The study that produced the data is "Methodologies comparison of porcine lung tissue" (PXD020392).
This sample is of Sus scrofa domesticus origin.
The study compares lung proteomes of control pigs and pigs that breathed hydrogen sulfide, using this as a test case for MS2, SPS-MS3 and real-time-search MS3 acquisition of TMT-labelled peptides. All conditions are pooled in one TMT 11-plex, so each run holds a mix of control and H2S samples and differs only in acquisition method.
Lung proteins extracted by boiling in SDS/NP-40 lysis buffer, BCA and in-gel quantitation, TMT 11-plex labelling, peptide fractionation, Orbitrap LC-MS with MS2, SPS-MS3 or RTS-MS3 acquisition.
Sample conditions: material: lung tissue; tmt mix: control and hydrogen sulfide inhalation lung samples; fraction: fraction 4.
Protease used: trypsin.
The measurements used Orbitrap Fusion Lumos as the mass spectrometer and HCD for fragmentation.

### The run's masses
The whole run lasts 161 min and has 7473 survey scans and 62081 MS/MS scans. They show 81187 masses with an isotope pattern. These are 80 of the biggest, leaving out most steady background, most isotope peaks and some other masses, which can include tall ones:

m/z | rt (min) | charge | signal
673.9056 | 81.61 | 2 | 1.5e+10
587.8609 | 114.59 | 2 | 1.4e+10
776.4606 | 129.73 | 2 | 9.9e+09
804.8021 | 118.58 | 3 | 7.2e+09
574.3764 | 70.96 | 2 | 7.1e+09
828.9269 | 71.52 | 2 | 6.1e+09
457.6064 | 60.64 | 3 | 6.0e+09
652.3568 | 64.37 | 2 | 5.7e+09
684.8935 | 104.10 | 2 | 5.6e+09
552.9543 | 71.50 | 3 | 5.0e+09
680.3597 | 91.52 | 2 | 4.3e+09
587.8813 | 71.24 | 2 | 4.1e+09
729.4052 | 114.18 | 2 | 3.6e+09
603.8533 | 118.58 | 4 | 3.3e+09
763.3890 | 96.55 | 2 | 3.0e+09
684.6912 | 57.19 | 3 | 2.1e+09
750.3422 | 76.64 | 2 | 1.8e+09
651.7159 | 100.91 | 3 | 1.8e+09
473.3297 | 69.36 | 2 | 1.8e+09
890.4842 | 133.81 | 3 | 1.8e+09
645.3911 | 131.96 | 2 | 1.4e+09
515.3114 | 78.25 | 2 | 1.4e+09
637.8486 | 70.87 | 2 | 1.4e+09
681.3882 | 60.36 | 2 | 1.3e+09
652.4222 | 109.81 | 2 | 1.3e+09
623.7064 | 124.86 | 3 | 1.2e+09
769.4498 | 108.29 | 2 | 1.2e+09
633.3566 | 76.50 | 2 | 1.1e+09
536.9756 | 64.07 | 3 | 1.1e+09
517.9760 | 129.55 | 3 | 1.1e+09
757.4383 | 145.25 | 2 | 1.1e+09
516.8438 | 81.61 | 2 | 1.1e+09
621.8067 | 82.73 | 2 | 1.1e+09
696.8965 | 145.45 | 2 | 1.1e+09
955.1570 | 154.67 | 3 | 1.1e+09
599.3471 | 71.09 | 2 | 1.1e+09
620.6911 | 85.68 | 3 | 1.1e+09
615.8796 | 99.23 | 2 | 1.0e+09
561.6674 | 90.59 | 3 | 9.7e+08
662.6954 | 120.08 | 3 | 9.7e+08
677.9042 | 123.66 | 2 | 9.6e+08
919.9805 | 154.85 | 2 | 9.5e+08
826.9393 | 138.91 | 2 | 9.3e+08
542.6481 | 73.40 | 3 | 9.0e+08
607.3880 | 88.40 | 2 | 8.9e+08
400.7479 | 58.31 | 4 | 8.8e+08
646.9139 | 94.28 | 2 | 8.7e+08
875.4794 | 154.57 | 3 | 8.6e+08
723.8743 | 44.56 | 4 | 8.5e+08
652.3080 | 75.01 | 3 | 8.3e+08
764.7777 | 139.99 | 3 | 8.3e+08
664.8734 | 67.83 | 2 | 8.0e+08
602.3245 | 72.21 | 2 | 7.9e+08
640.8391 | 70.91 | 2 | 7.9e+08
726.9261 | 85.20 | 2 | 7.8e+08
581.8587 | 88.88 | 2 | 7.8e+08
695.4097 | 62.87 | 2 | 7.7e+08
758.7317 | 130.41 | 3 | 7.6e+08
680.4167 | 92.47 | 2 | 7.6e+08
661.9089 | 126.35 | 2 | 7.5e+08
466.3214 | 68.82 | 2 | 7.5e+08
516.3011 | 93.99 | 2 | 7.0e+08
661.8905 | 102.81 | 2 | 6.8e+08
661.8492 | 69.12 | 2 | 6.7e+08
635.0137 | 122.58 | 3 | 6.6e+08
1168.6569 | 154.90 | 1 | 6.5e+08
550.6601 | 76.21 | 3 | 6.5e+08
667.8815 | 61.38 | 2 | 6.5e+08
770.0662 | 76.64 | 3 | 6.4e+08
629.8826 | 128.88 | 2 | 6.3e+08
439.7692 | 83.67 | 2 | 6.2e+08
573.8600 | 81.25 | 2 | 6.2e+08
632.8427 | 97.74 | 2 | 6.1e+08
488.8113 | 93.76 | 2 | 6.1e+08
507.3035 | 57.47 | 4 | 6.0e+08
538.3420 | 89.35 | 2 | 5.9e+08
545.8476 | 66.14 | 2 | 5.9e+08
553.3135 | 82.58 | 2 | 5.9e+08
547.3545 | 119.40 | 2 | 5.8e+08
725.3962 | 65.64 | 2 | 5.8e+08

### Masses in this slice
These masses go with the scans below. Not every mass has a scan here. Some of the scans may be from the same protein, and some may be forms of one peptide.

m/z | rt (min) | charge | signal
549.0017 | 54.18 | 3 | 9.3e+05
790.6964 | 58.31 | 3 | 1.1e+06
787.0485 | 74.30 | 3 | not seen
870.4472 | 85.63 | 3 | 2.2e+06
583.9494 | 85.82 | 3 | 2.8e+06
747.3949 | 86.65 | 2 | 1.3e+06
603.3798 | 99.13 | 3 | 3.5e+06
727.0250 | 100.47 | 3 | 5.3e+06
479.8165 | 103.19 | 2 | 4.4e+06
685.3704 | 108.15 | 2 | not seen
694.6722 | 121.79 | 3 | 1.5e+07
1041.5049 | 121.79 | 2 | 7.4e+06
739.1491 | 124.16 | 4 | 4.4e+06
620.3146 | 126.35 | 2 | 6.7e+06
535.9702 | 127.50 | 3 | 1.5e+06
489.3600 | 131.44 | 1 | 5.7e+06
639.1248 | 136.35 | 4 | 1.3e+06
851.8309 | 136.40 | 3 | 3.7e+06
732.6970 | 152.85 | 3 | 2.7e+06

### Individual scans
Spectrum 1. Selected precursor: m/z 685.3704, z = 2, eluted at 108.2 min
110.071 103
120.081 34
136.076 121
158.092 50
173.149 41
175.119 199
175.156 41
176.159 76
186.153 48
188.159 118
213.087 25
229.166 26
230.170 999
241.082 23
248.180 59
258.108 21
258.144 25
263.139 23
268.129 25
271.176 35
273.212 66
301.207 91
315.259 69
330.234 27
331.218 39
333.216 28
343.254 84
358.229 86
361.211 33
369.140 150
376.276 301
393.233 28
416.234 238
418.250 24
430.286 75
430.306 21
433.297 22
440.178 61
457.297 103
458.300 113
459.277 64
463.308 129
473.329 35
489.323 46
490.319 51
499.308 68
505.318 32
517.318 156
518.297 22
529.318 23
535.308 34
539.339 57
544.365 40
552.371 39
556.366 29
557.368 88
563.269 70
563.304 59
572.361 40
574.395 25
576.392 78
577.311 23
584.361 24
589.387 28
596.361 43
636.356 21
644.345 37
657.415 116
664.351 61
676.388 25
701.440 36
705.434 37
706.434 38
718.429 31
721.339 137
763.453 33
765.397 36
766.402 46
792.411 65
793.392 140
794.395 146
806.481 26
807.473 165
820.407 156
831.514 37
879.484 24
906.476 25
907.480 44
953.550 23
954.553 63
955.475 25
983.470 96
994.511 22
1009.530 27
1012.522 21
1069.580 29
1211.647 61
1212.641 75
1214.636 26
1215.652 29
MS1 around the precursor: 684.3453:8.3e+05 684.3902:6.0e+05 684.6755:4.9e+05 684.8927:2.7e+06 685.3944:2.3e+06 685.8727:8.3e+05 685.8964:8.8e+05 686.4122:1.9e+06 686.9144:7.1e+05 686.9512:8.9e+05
Assignments:
m/z 175.119: y1 +R
m/z 807.473: y7
m/z 1009.530: y9 +SD
m/z 361.211: b1 +[TMT6plex]-M
m/z 563.269: b3 +SD
m/z 721.339: b5 +TG
m/z 820.407: b6 +V
m/z 983.470: b7 +Y
m/z 158.092: y1-17
m/z 271.176: y2-17
m/z 333.216: a1
m/z 792.411: a6
m/z 955.475: a7
m/z 136.076: imm. Y
m/z 230.170: intact tag
Hits: {"[TMT6plex]-MSDTGVYVLR": "99%"}
Apparently also in the isolation window: [TMT6plex]-ADFTEISK[TMT6plex] (2+, m/z 684.89): y1 376.276, b2 416.234, y2 463.308, b3 563.304, y3 576.392, b4 664.351, y4 705.434, b5 793.392, y5 806.481, b6 906.476, y6 953.550

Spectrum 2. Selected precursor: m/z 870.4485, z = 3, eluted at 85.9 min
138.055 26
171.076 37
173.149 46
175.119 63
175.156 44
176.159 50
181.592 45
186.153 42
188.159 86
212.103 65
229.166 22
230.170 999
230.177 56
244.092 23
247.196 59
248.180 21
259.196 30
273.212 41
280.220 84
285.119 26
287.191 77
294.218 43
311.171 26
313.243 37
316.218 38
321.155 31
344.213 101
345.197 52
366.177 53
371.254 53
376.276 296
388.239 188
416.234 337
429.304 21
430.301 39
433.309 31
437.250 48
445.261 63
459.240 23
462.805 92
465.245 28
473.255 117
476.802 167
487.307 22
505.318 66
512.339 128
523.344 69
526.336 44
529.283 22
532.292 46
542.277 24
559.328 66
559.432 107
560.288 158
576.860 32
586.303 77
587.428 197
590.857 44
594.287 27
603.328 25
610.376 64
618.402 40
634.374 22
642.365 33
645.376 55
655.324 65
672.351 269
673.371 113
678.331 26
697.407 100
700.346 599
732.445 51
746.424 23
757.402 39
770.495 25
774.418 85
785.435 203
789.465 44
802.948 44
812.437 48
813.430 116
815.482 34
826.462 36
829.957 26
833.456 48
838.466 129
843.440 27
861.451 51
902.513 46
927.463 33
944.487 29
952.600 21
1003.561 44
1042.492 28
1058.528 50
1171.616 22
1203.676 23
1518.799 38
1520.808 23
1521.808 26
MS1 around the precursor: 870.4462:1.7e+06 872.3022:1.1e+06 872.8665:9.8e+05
Assignments: no assignments
Hits: no peptide assigned

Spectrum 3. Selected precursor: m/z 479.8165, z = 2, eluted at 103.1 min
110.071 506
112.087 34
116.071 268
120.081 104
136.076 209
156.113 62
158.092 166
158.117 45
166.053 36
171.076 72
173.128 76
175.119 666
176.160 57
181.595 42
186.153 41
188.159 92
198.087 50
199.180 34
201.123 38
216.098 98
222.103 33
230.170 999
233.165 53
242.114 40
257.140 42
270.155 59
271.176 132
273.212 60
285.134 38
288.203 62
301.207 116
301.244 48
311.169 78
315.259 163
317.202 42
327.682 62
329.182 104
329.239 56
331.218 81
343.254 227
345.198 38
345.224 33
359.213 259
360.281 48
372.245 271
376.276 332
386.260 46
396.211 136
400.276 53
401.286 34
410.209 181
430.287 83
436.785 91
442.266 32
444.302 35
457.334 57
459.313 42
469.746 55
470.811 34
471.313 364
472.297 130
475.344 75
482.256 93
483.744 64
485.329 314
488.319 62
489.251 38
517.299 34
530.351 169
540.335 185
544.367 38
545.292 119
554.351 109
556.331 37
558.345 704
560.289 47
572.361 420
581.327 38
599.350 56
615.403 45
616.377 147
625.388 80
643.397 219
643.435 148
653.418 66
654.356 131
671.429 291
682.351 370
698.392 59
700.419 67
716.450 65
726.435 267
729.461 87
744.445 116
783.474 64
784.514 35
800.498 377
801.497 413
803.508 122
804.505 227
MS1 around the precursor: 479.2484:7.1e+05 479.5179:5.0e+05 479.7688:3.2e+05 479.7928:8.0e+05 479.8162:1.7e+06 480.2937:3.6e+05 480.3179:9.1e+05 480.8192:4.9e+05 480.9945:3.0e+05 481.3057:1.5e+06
Assignments:
m/z 175.119: y1 +R
m/z 288.203: y2 +L
m/z 401.286: y3 +I
m/z 488.319: y4 +S
m/z 616.377: y6 +GA
m/z 343.254: b1 +[TMT6plex]-I
m/z 400.276: b2 +G
m/z 471.313: b3 +A
m/z 558.345: b4 +S
m/z 671.429: b5 +I
m/z 784.514: b6 +L
m/z 158.092: y1-17
m/z 271.176: y2-17
m/z 599.350: y6-17
m/z 540.335: b4-18
m/z 653.418: b5-18
m/z 315.259: a1
m/z 530.351: a4
m/z 643.435: a5
m/z 470.811: p-18^2+
m/z 198.087: internal-GAS-18
m/z 216.098: internal-GAS
m/z 329.182: internal-GASI
m/z 112.087: imm. R-17
m/z 230.170: intact tag
Hits: {"[TMT6plex]-IGASILR": "98%"}

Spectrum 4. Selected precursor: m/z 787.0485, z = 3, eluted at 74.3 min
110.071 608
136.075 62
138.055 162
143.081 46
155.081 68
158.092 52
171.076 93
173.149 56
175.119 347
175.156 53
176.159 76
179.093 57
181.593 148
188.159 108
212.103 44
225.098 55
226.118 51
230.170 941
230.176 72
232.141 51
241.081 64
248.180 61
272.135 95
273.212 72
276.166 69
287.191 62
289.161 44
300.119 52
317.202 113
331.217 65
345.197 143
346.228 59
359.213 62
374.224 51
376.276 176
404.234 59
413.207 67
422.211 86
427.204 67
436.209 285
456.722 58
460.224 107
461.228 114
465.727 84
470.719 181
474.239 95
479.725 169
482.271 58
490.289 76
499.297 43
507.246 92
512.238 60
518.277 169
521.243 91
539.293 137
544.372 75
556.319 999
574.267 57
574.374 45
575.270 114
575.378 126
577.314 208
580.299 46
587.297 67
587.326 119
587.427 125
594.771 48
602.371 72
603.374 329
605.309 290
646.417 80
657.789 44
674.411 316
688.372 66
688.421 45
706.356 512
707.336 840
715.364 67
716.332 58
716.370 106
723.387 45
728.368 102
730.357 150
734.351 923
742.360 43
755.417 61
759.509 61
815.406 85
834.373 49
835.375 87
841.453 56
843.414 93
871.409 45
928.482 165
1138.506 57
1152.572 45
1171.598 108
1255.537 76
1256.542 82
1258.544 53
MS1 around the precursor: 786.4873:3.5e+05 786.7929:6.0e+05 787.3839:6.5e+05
Assignments:
m/z 175.119: y1 +R
m/z 289.161: y2 +N
m/z 499.297: y4 +PL
m/z 556.319: y5 +G
m/z 728.368: y7 +GD
m/z 841.453: y8 +L
m/z 928.482: y9 +S
m/z 1171.598: y12 +GSV
m/z 317.202: b1 +[TMT6plex]-S
m/z 404.234: b2 +S
m/z 518.277: b4 +GG
m/z 605.309: b5 +S
m/z 734.351: b6 +E
m/z 871.409: b7 +H
m/z 436.209: b7^2+
m/z 479.725: b8^2+ +S
m/z 594.771: b10^2+ +TE
m/z 716.332: b13^2+ +GSV
m/z 158.092: y1-17
m/z 272.135: y2-17
m/z 482.271: y4-17
m/z 539.293: y5-17
m/z 587.297: b5-18
m/z 427.204: b7-18^2+
m/z 470.719: b8-18^2+
m/z 521.243: b9-18^2+
m/z 657.789: b12-18^2+
m/z 577.314: a5
m/z 706.356: a6
m/z 843.414: a7
m/z 155.081: internal-GP
m/z 225.098: internal-HS
m/z 110.071: imm. H
m/z 230.170: intact tag
Hits: {"[TMT6plex]-SSGGSEHSTEGSVSLGDGPLNR": "99%"}

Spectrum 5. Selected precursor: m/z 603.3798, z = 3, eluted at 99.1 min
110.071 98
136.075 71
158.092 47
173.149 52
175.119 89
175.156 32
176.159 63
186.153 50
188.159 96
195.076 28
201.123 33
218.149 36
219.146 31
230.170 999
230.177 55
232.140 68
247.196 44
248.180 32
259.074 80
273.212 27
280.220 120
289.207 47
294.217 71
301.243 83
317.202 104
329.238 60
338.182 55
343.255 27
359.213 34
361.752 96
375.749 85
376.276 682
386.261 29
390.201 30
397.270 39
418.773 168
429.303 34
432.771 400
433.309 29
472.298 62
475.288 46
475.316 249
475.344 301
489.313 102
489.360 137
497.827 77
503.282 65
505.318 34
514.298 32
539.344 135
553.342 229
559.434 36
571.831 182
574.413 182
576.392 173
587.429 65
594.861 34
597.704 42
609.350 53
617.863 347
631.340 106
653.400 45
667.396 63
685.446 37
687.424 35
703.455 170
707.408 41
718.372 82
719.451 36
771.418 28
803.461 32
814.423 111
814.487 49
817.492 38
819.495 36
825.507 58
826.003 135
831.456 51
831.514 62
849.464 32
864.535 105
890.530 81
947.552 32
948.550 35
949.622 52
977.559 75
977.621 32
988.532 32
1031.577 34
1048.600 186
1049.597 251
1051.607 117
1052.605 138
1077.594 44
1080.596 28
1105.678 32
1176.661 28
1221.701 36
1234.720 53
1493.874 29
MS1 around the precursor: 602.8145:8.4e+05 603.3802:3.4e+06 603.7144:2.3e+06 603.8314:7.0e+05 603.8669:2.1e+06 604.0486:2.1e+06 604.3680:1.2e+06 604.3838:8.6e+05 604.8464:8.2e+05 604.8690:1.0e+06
Assignments:
m/z 376.276: y1 +K[TMT6plex]
m/z 475.344: y2 +V
m/z 574.413: y3 +V
m/z 703.455: y4 +E
m/z 831.514: y5 +Q
m/z 1221.701: y8 +YNL
m/z 587.429: b1 +[TMT6plex]-K[TMT6plex]
m/z 294.217: b1^2+
m/z 375.749: b2^2+ +Y
m/z 864.535: b3 +N
m/z 432.771: b3^2+
m/z 977.621: b4 +L
m/z 489.313: b4^2+
m/z 1105.678: b5 +Q
m/z 553.342: b5^2+
m/z 1234.720: b6 +E
m/z 617.863: b6^2+
m/z 667.396: b7^2+ +V
m/z 685.446: y4-18
m/z 814.487: y5-17
m/z 609.350: b6-17^2+
m/z 559.434: a1
m/z 949.622: a4
m/z 597.704: p-17^3+
m/z 136.075: imm. Y
m/z 230.170: intact tag
Hits: {"[TMT6plex]-K[TMT6plex]YNLQEVVK[TMT6plex]": "99%"}

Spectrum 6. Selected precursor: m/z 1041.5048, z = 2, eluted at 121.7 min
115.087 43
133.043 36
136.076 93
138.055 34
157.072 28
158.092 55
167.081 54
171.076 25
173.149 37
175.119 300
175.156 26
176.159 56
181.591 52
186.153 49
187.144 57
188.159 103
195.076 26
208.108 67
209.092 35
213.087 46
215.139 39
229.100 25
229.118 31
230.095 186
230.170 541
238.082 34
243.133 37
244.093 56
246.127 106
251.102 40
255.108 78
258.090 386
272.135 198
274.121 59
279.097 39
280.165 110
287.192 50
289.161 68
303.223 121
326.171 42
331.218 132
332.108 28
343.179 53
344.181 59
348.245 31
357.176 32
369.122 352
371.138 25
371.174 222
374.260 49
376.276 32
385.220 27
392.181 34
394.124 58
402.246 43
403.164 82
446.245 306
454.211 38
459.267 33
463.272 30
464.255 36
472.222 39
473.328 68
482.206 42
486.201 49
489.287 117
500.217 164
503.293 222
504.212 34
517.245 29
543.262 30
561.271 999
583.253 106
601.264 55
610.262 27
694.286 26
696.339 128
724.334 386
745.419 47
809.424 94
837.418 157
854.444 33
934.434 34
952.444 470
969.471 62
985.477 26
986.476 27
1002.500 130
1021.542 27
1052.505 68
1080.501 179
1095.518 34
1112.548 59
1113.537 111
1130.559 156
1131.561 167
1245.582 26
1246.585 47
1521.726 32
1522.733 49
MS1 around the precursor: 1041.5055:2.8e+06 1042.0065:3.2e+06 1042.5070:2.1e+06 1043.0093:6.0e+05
Assignments:
m/z 175.119: y1 +R
m/z 289.161: y2 +N
m/z 402.246: y3 +I
m/z 503.293: y4 +T
m/z 745.419: y6 +LE
m/z 1002.500: y8 +PC[Carbamidomethyl]
m/z 1130.559: y9 +Q
m/z 1245.582: y10 +D
m/z 1521.726: y12 +YL
m/z 331.218: b1 +[TMT6plex]-T
m/z 446.245: b2 +D
m/z 561.271: b3 +D
m/z 724.334: b4 +Y
m/z 837.418: b5 +L
m/z 952.444: b6 +D
m/z 1080.501: b7 +Q
m/z 158.092: y1-17
m/z 272.135: y2-17
m/z 385.220: y3-17
m/z 985.477: y8-17
m/z 1112.548: y9-18
m/z 1113.537: y9-17
m/z 543.262: b3-18
m/z 934.434: b6-18
m/z 303.223: a1
m/z 696.339: a4
m/z 809.424: a5
m/z 1052.505: a7
m/z 187.144: internal-TI-28
m/z 215.139: internal-TI
m/z 229.118: internal-LD
m/z 230.095: internal-PC[Carbamidomethyl]-28
m/z 243.133: internal-LE
m/z 244.093: internal-DQ
m/z 246.127: internal-C[Carbamidomethyl]L-28
m/z 251.102: internal-DY-28
m/z 258.090: internal-PC[Carbamidomethyl]
m/z 274.121: internal-C[Carbamidomethyl]L
m/z 279.097: internal-DY
m/z 326.171: internal-LET-18
m/z 344.181: internal-LET
m/z 357.176: internal-LDQ
m/z 371.174: internal-PC[Carbamidomethyl]L
m/z 392.181: internal-DYL
m/z 394.124: internal-DDY
m/z 403.164: internal-C[Carbamidomethyl]LE
m/z 500.217: internal-PC[Carbamidomethyl]LE
m/z 504.212: internal-C[Carbamidomethyl]LET
m/z 601.264: internal-PC[Carbamidomethyl]LET
m/z 133.043: imm. C(cam)
m/z 136.076: imm. Y
m/z 230.170: intact tag
m/z 986.476: y8-17 isotope
m/z 1131.561: y9 isotope
m/z 1522.733: y12 isotope
Hits: {"[TMT6plex]-TDDYLDQPC[Carbamidomethyl]LETINR": "99%"}

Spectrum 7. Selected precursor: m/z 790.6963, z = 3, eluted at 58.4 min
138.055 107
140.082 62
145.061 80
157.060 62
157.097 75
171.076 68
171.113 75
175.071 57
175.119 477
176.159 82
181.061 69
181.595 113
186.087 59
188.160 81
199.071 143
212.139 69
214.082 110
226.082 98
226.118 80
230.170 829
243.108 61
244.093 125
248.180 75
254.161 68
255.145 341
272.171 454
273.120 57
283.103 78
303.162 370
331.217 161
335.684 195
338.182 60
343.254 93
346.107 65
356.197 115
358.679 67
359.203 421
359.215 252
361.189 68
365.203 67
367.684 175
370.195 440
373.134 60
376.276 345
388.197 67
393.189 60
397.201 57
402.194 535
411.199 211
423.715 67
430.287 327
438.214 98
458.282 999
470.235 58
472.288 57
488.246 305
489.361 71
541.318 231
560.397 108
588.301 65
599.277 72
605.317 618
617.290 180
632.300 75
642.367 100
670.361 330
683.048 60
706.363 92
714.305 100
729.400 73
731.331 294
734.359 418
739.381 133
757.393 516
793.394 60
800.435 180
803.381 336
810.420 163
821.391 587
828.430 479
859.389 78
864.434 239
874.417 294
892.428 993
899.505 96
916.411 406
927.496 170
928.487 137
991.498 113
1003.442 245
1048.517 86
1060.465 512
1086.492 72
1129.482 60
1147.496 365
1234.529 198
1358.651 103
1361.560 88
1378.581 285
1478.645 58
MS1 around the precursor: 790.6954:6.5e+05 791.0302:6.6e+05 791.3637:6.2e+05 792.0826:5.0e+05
Assignments:
m/z 175.119: y1 +R
m/z 272.171: y2 +P
m/z 359.203: y3 +S
m/z 488.246: y4 +E
m/z 617.290: y5 +E
m/z 731.331: y6 +N
m/z 859.389: y7 +Q
m/z 916.411: y8 +G
m/z 1003.442: y9 +S
m/z 1060.465: y10 +G
m/z 1147.496: y11 +S
m/z 1234.529: y12 +S
m/z 1378.581: y14 +GS
m/z 359.215: b1 +[TMT6plex]-E
m/z 458.282: b2 +V
m/z 605.317: b3 +M[Oxidation]
m/z 734.359: b4 +E
m/z 821.391: b5 +S
m/z 892.428: b6 +A
m/z 991.498: b7 +V
m/z 1048.517: b8 +G
m/z 254.161: y2-18
m/z 255.145: y2-17
m/z 470.235: y4-18
m/z 599.277: y5-18
m/z 714.305: y6-17
m/z 1129.482: y11-18
m/z 1361.560: y14-17
m/z 541.318: b3-64
m/z 670.361: b4-64
m/z 757.393: b5-64
m/z 803.381: b5-18
m/z 828.430: b6-64
m/z 874.417: b6-18
m/z 927.496: b7-64
m/z 331.217: a1
m/z 430.287: a2
m/z 706.363: a4
m/z 793.394: a5
m/z 864.434: a6
m/z 145.061: internal-GS
m/z 157.060: internal-SS-18
m/z 157.097: internal-VG
m/z 171.113: internal-AV
m/z 175.071: internal-SS
m/z 186.087: internal-GQ
m/z 226.082: internal-NE-18
m/z 243.108: internal-QN
m/z 244.093: internal-NE
m/z 273.120: internal-SGQ
m/z 373.134: internal-NEE
m/z 230.170: intact tag
Hits: {"[TMT6plex]-EVM[Oxidation]ESAVGSSSGSGQNEESPR as its M+1 isotope": "99%"}

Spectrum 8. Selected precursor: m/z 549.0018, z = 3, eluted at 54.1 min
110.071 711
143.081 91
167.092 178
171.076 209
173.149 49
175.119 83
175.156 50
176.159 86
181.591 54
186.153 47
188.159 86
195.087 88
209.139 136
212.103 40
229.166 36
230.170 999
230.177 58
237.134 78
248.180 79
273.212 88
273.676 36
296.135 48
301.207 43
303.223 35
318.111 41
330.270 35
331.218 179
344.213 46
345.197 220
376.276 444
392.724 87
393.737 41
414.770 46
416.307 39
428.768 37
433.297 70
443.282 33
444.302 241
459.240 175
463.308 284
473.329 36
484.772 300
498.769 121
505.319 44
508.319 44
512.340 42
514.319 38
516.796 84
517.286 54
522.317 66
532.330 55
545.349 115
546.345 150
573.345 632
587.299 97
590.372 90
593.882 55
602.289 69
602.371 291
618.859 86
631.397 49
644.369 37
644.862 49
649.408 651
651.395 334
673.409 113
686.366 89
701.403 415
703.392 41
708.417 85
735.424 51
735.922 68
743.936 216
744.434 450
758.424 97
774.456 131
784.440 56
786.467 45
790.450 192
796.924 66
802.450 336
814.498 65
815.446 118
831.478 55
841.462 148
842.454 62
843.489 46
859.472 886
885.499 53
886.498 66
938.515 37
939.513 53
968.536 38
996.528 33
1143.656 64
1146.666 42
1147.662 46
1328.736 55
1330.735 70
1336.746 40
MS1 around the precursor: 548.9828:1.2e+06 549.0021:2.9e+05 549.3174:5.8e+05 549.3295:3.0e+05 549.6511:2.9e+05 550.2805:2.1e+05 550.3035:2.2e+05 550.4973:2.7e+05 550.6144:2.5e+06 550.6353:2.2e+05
Assignments:
m/z 376.276: y1 +K[TMT6plex]
m/z 505.319: y2 +E
m/z 602.371: y3 +P
m/z 593.882: y6^2+ +QVK[TMT6plex]
m/z 651.395: y7^2+ +D
m/z 344.213: b1 +[TMT6plex]-N
m/z 459.240: b2 +D
m/z 587.299: b3 +Q
m/z 686.366: b4 +V
m/z 522.317: b5^2+ +K[TMT6plex]
m/z 230.170: intact tag
Hits: {"[TMT6plex]-NDQVK[TMT6plex]PEK[TMT6plex]": "90%"}
Apparently also in the isolation window: [TMT6plex]-TLEQTGHVSSK[TMT6plex] (3+, m/z 548.98): b2 444.302, y2 463.308, b3 573.345, y4 649.408, b4 701.403, y5 786.467, b5 802.450, y6 843.489, b6 859.472, b7 996.528

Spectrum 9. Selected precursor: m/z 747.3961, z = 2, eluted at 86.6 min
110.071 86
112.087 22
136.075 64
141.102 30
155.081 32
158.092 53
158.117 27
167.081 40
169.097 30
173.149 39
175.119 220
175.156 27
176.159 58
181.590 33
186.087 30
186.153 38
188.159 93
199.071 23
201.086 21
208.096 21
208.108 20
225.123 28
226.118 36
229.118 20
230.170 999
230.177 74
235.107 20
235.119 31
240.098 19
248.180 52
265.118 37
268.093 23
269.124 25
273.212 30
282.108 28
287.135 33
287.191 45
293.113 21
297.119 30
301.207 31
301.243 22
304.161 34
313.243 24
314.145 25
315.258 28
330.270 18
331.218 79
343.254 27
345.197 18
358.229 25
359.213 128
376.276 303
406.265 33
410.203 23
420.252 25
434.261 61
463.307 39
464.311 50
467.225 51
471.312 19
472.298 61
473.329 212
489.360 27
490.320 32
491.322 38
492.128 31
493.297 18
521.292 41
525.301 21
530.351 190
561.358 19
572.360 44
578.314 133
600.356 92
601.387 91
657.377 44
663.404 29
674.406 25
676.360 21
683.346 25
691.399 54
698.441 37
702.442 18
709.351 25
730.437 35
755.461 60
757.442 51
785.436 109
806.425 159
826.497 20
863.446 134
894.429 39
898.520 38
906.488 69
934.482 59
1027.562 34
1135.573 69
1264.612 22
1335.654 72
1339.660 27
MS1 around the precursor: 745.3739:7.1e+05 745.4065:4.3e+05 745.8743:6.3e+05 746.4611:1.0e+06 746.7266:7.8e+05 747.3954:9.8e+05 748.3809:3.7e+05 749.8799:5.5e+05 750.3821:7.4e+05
Assignments:
m/z 175.119: y1 +R
m/z 304.161: y2 +E
m/z 467.225: y3 +Y
m/z 709.351: y5 +LE
m/z 894.429: y7 +GQ
m/z 1135.573: y9 +LQ
m/z 359.213: b1 +[TMT6plex]-E
m/z 472.298: b2 +L
m/z 600.356: b3 +Q
m/z 657.377: b4 +G
m/z 785.436: b5 +Q
m/z 898.520: b6 +L
m/z 1027.562: b7 +E
m/z 158.092: y1-17
m/z 287.135: y2-17
m/z 410.203: y6-18^2+
m/z 331.218: a1
m/z 572.360: a3
m/z 757.442: a5
m/z 314.145: internal-QGQ
m/z 112.087: imm. R-17
m/z 136.075: imm. Y
m/z 230.170: intact tag
Hits: {"[TMT6plex]-ELQGQLEYER": "99%"}

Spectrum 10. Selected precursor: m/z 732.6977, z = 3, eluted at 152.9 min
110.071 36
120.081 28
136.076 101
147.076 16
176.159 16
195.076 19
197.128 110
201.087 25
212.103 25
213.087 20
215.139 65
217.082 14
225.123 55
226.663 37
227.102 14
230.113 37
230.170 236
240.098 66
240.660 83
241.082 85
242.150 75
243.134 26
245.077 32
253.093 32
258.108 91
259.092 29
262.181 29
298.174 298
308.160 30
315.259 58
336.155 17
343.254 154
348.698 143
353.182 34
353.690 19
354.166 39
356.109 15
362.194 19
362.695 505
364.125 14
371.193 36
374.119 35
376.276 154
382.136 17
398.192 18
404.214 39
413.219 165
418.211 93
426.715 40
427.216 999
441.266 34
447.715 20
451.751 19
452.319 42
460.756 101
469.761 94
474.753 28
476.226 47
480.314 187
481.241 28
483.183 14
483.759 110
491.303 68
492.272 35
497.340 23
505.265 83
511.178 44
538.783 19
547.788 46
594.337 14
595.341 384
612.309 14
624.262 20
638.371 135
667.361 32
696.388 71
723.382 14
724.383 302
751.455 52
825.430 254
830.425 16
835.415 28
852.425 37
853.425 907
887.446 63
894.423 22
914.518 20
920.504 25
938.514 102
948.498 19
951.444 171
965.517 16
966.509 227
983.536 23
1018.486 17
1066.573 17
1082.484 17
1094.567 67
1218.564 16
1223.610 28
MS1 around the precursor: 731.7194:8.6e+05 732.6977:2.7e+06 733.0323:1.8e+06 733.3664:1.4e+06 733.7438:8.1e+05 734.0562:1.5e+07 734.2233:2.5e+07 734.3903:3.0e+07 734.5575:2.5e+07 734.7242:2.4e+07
Assignments:
m/z 376.276: y1 +K[TMT6plex]
m/z 491.303: y2 +D
m/z 638.371: y3 +F
m/z 751.455: y4 +L
m/z 914.518: y5 +Y
m/z 505.265: b3 +[TMT6plex]-M[Oxidation]GA
m/z 894.423: b6 +PEY
m/z 951.444: b7 +G
m/z 1082.484: b8 +M
m/z 441.266: b3-64
m/z 667.361: b5-64
m/z 830.425: b6-64
m/z 887.446: b7-64
m/z 1018.486: b8-64
m/z 1218.564: b10-64
m/z 120.081: imm. F
m/z 136.076: imm. Y
m/z 230.170: intact tag
Hits: {"[TMT6plex]-M[Oxidation]GAPEYGMAEYLFDK[TMT6plex]": "90%"}

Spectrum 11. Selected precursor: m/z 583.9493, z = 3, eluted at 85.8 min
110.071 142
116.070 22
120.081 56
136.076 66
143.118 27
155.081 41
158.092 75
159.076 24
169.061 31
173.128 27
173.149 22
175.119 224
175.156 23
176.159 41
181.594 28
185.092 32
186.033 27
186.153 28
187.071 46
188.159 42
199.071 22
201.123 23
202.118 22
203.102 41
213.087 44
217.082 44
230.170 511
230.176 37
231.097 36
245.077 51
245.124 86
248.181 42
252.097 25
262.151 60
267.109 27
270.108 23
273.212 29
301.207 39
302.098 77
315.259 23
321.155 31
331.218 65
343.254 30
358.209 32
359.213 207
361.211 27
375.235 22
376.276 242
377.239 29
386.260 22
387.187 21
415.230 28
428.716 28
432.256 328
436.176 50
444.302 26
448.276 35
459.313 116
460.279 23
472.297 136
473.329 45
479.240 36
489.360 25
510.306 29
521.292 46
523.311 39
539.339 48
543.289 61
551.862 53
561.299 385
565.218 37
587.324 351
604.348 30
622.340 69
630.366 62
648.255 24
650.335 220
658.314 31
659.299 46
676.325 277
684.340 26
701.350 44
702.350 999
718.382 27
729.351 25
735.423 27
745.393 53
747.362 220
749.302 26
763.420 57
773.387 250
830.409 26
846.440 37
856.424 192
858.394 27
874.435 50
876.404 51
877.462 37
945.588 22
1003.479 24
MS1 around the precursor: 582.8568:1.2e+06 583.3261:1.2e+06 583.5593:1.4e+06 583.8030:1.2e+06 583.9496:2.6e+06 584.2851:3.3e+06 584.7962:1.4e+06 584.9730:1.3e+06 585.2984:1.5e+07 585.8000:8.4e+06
Assignments: no assignments
Hits: unknown

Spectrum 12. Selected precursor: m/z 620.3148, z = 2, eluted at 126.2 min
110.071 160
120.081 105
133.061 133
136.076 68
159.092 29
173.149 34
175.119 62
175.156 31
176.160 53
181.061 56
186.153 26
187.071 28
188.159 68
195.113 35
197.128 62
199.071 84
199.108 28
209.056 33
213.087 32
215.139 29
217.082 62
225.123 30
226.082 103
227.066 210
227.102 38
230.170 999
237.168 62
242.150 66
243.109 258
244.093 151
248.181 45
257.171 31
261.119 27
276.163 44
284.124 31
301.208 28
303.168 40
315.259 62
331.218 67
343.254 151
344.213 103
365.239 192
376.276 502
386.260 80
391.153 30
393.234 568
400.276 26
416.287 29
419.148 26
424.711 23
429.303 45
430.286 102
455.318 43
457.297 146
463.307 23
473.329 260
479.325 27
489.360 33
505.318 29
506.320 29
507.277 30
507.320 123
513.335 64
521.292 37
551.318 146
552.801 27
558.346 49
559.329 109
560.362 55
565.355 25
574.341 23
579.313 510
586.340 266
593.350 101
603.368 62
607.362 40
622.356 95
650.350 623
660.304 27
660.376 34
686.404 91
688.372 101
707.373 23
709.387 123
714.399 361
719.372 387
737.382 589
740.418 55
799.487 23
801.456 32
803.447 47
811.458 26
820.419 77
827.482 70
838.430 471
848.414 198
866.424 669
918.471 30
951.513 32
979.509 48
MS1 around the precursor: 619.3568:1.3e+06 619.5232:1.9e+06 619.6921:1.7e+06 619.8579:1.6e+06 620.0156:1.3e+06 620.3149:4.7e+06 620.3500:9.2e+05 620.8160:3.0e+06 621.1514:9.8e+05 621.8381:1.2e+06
Assignments:
m/z 133.061: y1 +N
m/z 261.119: y2 +Q
m/z 393.234: b1 +[TMT6plex]-Y
m/z 579.313: b2 +W
m/z 650.350: b3 +A
m/z 737.382: b4 +S
m/z 866.424: b5 +E
m/z 979.509: b6 +L
m/z 243.109: y2-18
m/z 244.093: y2-17
m/z 719.372: b4-18
m/z 848.414: b5-18
m/z 365.239: a1
m/z 551.318: a2
m/z 622.356: a3
m/z 709.387: a4
m/z 838.430: a5
m/z 951.513: a6
m/z 136.076: imm. Y
m/z 159.092: imm. W
m/z 230.170: intact tag
Hits: {"[TMT6plex]-YWASELQN": "99%"}

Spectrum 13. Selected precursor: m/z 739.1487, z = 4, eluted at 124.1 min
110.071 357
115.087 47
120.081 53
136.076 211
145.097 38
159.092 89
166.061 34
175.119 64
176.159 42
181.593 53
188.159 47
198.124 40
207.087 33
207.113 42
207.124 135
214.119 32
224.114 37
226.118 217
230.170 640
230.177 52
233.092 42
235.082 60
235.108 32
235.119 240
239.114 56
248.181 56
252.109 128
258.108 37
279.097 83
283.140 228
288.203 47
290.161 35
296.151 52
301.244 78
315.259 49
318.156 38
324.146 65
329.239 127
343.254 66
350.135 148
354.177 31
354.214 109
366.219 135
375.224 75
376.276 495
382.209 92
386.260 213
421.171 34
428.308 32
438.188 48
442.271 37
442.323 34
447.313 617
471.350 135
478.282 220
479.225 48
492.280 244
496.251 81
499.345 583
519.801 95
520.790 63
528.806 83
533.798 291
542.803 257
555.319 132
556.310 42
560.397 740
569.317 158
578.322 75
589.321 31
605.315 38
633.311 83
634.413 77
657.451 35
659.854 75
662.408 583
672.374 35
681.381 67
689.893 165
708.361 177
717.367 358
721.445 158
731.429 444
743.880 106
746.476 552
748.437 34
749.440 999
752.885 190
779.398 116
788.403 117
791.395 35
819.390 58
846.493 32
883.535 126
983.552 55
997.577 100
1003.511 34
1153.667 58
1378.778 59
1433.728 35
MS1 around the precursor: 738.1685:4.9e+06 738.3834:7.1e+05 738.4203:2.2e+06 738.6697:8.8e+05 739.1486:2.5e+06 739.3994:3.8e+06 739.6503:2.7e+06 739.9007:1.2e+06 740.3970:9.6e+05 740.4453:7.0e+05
Assignments:
m/z 376.276: y1 +K[TMT6plex]
m/z 447.313: y2 +A
m/z 560.397: y3 +L
m/z 746.476: y4 +W
m/z 883.535: y5 +H
m/z 442.271: y5^2+
m/z 997.577: y6 +N
m/z 366.219: y7^3+ +V
m/z 1153.667: y8 +G
m/z 1378.778: y10 +PQ
m/z 689.893: y10^2+
m/z 329.239: b1 +[TMT6plex]-V
m/z 386.260: b2 +G
m/z 499.345: b3 +I
m/z 662.408: b4 +Y
m/z 749.440: b5 +S
m/z 846.493: b6 +P
m/z 983.552: b7 +H
m/z 492.280: b7^2+
m/z 542.803: b8^2+ +T
m/z 578.322: b9^2+ +A
m/z 659.854: b10^2+ +Y
m/z 1433.728: b11 +D
m/z 717.367: b11^2+
m/z 752.885: b12^2+ +A
m/z 788.403: b13^2+ +A
m/z 681.381: y10-17^2+
m/z 731.429: b5-18
m/z 533.798: b8-18^2+
m/z 569.317: b9-18^2+
m/z 708.361: b11-18^2+
m/z 743.880: b12-18^2+
m/z 779.398: b13-18^2+
m/z 301.244: a1
m/z 471.350: a3
m/z 634.413: a4
m/z 721.445: a5
m/z 198.124: internal-PQ-28
m/z 207.113: internal-AY-28
m/z 207.124: internal-PH-28
m/z 214.119: internal-VN
m/z 224.114: internal-NH-28
m/z 226.118: internal-PQ
m/z 235.108: internal-AY
m/z 235.119: internal-PH
m/z 239.114: internal-HT
m/z 252.109: internal-NH
m/z 258.108: internal-DAA
m/z 279.097: internal-YD
m/z 283.140: internal-PQG
m/z 296.151: internal-HW-28
m/z 324.146: internal-HW
m/z 350.135: internal-AYD
m/z 354.177: internal-APQG
m/z 382.209: internal-PQGV
m/z 421.171: internal-AYDA
m/z 438.188: internal-NHW
m/z 496.251: internal-PQGVN
m/z 633.311: internal-PQGVNH
m/z 110.071: imm. H
m/z 136.076: imm. Y
m/z 159.092: imm. W
m/z 230.170: intact tag
Hits: {"[TMT6plex]-VGIYSPHTAYDAAPQGVNHWLAK[TMT6plex]": "99%"}

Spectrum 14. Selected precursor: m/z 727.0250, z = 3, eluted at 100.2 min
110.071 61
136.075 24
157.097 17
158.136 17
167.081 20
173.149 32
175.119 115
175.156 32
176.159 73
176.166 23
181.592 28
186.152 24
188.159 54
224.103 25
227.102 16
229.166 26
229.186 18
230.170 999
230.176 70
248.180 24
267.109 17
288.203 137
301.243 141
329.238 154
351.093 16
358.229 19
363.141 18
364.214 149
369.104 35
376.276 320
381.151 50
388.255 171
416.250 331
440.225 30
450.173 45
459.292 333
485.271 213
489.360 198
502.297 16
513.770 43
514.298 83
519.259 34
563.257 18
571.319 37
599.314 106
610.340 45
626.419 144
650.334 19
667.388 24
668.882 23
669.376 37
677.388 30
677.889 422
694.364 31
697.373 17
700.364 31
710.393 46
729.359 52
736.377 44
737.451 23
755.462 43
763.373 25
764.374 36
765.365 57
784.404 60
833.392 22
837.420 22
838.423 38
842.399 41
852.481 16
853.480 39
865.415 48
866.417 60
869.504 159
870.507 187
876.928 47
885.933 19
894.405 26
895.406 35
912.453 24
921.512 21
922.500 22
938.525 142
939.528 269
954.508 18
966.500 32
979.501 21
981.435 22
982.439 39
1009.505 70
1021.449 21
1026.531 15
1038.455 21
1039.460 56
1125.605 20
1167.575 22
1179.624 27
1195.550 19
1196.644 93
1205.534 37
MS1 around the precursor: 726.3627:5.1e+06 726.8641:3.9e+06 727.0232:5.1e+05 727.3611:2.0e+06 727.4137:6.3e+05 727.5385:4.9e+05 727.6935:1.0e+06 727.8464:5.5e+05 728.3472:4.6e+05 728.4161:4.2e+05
Assignments: no assignments
Hits: unassigned

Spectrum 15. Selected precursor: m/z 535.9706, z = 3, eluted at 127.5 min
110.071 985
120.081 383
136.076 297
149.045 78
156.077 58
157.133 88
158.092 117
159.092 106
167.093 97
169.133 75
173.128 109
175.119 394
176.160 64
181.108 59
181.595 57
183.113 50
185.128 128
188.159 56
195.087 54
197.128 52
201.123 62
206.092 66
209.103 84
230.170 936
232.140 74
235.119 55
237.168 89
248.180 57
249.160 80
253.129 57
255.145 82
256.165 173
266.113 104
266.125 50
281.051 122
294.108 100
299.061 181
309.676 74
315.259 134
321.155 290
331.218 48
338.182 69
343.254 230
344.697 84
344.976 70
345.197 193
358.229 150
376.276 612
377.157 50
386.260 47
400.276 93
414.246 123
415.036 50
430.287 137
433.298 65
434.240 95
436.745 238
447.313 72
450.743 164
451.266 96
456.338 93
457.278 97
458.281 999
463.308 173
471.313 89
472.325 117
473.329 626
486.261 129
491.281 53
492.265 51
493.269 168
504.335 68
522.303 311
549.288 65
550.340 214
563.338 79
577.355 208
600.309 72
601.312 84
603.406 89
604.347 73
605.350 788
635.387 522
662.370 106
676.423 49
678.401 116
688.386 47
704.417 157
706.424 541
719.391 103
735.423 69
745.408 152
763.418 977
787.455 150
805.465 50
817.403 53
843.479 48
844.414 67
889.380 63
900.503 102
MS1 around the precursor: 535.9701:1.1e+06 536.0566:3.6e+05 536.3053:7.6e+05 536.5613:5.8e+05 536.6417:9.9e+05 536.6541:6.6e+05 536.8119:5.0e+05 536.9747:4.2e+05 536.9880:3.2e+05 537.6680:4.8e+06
Assignments:
m/z 175.119: y1 +R
m/z 338.182: y2 +Y
m/z 451.266: y3 +L
m/z 522.303: y4 +A
m/z 635.387: y5 +L
m/z 706.424: y6 +A
m/z 843.479: y7 +H
m/z 900.503: y8 +G
m/z 343.254: b1 +[TMT6plex]-I
m/z 458.281: b2 +D
m/z 605.350: b3 +F
m/z 763.418: b5 +TG
m/z 450.743: b6^2+ +H
m/z 486.261: b7^2+ +A
m/z 158.092: y1-17
m/z 321.155: y2-17
m/z 434.240: y3-17
m/z 688.386: b4-18
m/z 745.408: b5-18
m/z 315.259: a1
m/z 430.287: a2
m/z 577.355: a3
m/z 735.423: a5
m/z 157.133: internal-AL-28
m/z 167.093: internal-GH-28
m/z 181.108: internal-HA-28
m/z 185.128: internal-AL
m/z 195.087: internal-GH
m/z 209.103: internal-HA
m/z 256.165: internal-ALA
m/z 266.125: internal-GHA
m/z 110.071: imm. H
m/z 120.081: imm. F
m/z 136.076: imm. Y
m/z 230.170: intact tag
Hits: {"[TMT6plex]-IDFTGHALALYR": "99%"}

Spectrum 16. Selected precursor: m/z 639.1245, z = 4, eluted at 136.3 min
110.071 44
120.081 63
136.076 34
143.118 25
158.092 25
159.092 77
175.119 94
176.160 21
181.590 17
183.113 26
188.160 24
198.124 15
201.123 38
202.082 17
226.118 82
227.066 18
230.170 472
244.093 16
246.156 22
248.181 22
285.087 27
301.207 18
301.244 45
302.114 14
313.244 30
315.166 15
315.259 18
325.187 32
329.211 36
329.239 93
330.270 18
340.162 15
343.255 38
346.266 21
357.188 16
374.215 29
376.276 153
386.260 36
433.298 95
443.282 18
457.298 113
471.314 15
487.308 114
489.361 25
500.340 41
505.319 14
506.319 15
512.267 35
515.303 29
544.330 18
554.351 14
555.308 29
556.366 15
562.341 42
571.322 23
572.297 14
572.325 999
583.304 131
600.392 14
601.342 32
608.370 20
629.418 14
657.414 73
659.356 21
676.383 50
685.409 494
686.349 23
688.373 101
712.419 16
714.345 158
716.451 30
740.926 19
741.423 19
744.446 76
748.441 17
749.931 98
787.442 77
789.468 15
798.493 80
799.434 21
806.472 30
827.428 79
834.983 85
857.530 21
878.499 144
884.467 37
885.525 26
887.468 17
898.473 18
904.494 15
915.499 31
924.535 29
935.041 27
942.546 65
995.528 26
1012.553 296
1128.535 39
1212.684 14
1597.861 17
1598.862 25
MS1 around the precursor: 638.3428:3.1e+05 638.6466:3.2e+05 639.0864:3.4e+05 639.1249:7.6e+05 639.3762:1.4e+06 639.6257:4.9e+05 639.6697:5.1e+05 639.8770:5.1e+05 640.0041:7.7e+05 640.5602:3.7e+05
Assignments:
m/z 175.119: y1 +R
m/z 246.156: y2 +A
m/z 374.215: y3 +Q
m/z 601.342: y5 +NI
m/z 688.373: y6 +S
m/z 787.442: y7 +V
m/z 915.499: y8 +Q
m/z 1012.553: y9 +P
m/z 749.931: y11^2+ +EK[TMT6plex]
m/z 806.472: y12^2+ +I
m/z 834.983: y13^2+ +G
m/z 878.499: y14^2+ +S
m/z 935.041: y15^2+ +L
m/z 329.239: b1 +[TMT6plex]-V
m/z 457.298: b2 +Q
m/z 572.325: b3 +D
m/z 685.409: b4 +I
m/z 798.493: b5 +L
m/z 885.525: b6 +S
m/z 942.546: b7 +G
m/z 158.092: y1-17
m/z 357.188: y3-17
m/z 898.473: y8-17
m/z 995.528: y9-17
m/z 740.926: y11-18^2+
m/z 741.423: y11-17^2+
m/z 924.535: b7-18
m/z 301.244: a1
m/z 544.330: a3
m/z 657.414: a4
m/z 857.530: a6
m/z 183.113: internal-LS-18
m/z 198.124: internal-PQ-28
m/z 201.123: internal-LS
m/z 202.082: internal-SN
m/z 226.118: internal-PQ
m/z 244.093: internal-QD
m/z 315.166: internal-QVS
m/z 325.187: internal-PQV
m/z 487.308: internal-EK[TMT6plex]
m/z 600.392: internal-IEK[TMT6plex]
m/z 712.419: internal-EK[TMT6plex]PQ
m/z 230.170: intact tag
Hits: {"[TMT6plex]-VQDILSGIEK[TMT6plex]PQVSNIQAR": "99%"}

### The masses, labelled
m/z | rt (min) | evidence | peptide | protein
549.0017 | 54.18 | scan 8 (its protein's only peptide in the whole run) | [TMT6plex]-NDQVK[TMT6plex]PEK[TMT6plex] | PJA1 (rests on one peptide)
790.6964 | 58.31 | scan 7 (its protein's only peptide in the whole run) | [TMT6plex]-EVM[Oxidation]ESAVGSSSGSGQNEESPR as its M+1 isotope | FBXO28 (rests on one peptide)
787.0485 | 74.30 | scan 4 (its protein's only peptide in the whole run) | [TMT6plex]-SSGGSEHSTEGSVSLGDGPLNR | LARP4 (rests on one peptide)
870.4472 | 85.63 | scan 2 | unlabelled | -
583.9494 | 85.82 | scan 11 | unlabelled | -
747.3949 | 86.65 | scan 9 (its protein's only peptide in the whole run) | [TMT6plex]-ELQGQLEYER | Ankyrin repeat domain 42 (A0A4X1UBL1) (rests on one peptide)
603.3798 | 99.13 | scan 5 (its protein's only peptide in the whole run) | [TMT6plex]-K[TMT6plex]YNLQEVVK[TMT6plex] | THUMPD1 (rests on one peptide)
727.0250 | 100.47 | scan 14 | unlabelled | -
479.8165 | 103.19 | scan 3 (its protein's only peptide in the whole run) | [TMT6plex]-IGASILR | Olfactory receptor (A0A8D1W9U9) (rests on one peptide)
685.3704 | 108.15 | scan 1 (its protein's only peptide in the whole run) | [TMT6plex]-MSDTGVYVLR | Sialic acid binding Ig like lectin 5 (A0A8D1SZZ4) (rests on one peptide)
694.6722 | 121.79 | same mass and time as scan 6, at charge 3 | [TMT6plex]-TDDYLDQPC[Carbamidomethyl]LETINR | a variant or close relative of GDI2
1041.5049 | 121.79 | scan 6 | [TMT6plex]-TDDYLDQPC[Carbamidomethyl]LETINR | a variant or close relative of GDI2
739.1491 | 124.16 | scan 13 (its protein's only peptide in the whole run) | [TMT6plex]-VGIYSPHTAYDAAPQGVNHWLAK[TMT6plex] | NIF3L1 (rests on one peptide)
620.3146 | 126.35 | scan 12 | [TMT6plex]-YWASELQN | ACADL
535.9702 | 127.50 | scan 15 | [TMT6plex]-IDFTGHALALYR | GDI2
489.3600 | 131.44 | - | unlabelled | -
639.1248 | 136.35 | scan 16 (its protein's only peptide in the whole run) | [TMT6plex]-VQDILSGIEK[TMT6plex]PQVSNIQAR | FNDC3B (rests on one peptide)
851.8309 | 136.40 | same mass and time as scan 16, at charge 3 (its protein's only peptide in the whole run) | [TMT6plex]-VQDILSGIEK[TMT6plex]PQVSNIQAR | FNDC3B (rests on one peptide)
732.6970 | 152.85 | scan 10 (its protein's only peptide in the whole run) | [TMT6plex]-M[Oxidation]GAPEYGMAEYLFDK[TMT6plex] | FTH1 (rests on one peptide)

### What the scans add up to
- Scans 6 and 15: 2 peptides of Rab GDP dissociation inhibitor beta (GDI2, Q6Q7J2) or of its close relatives.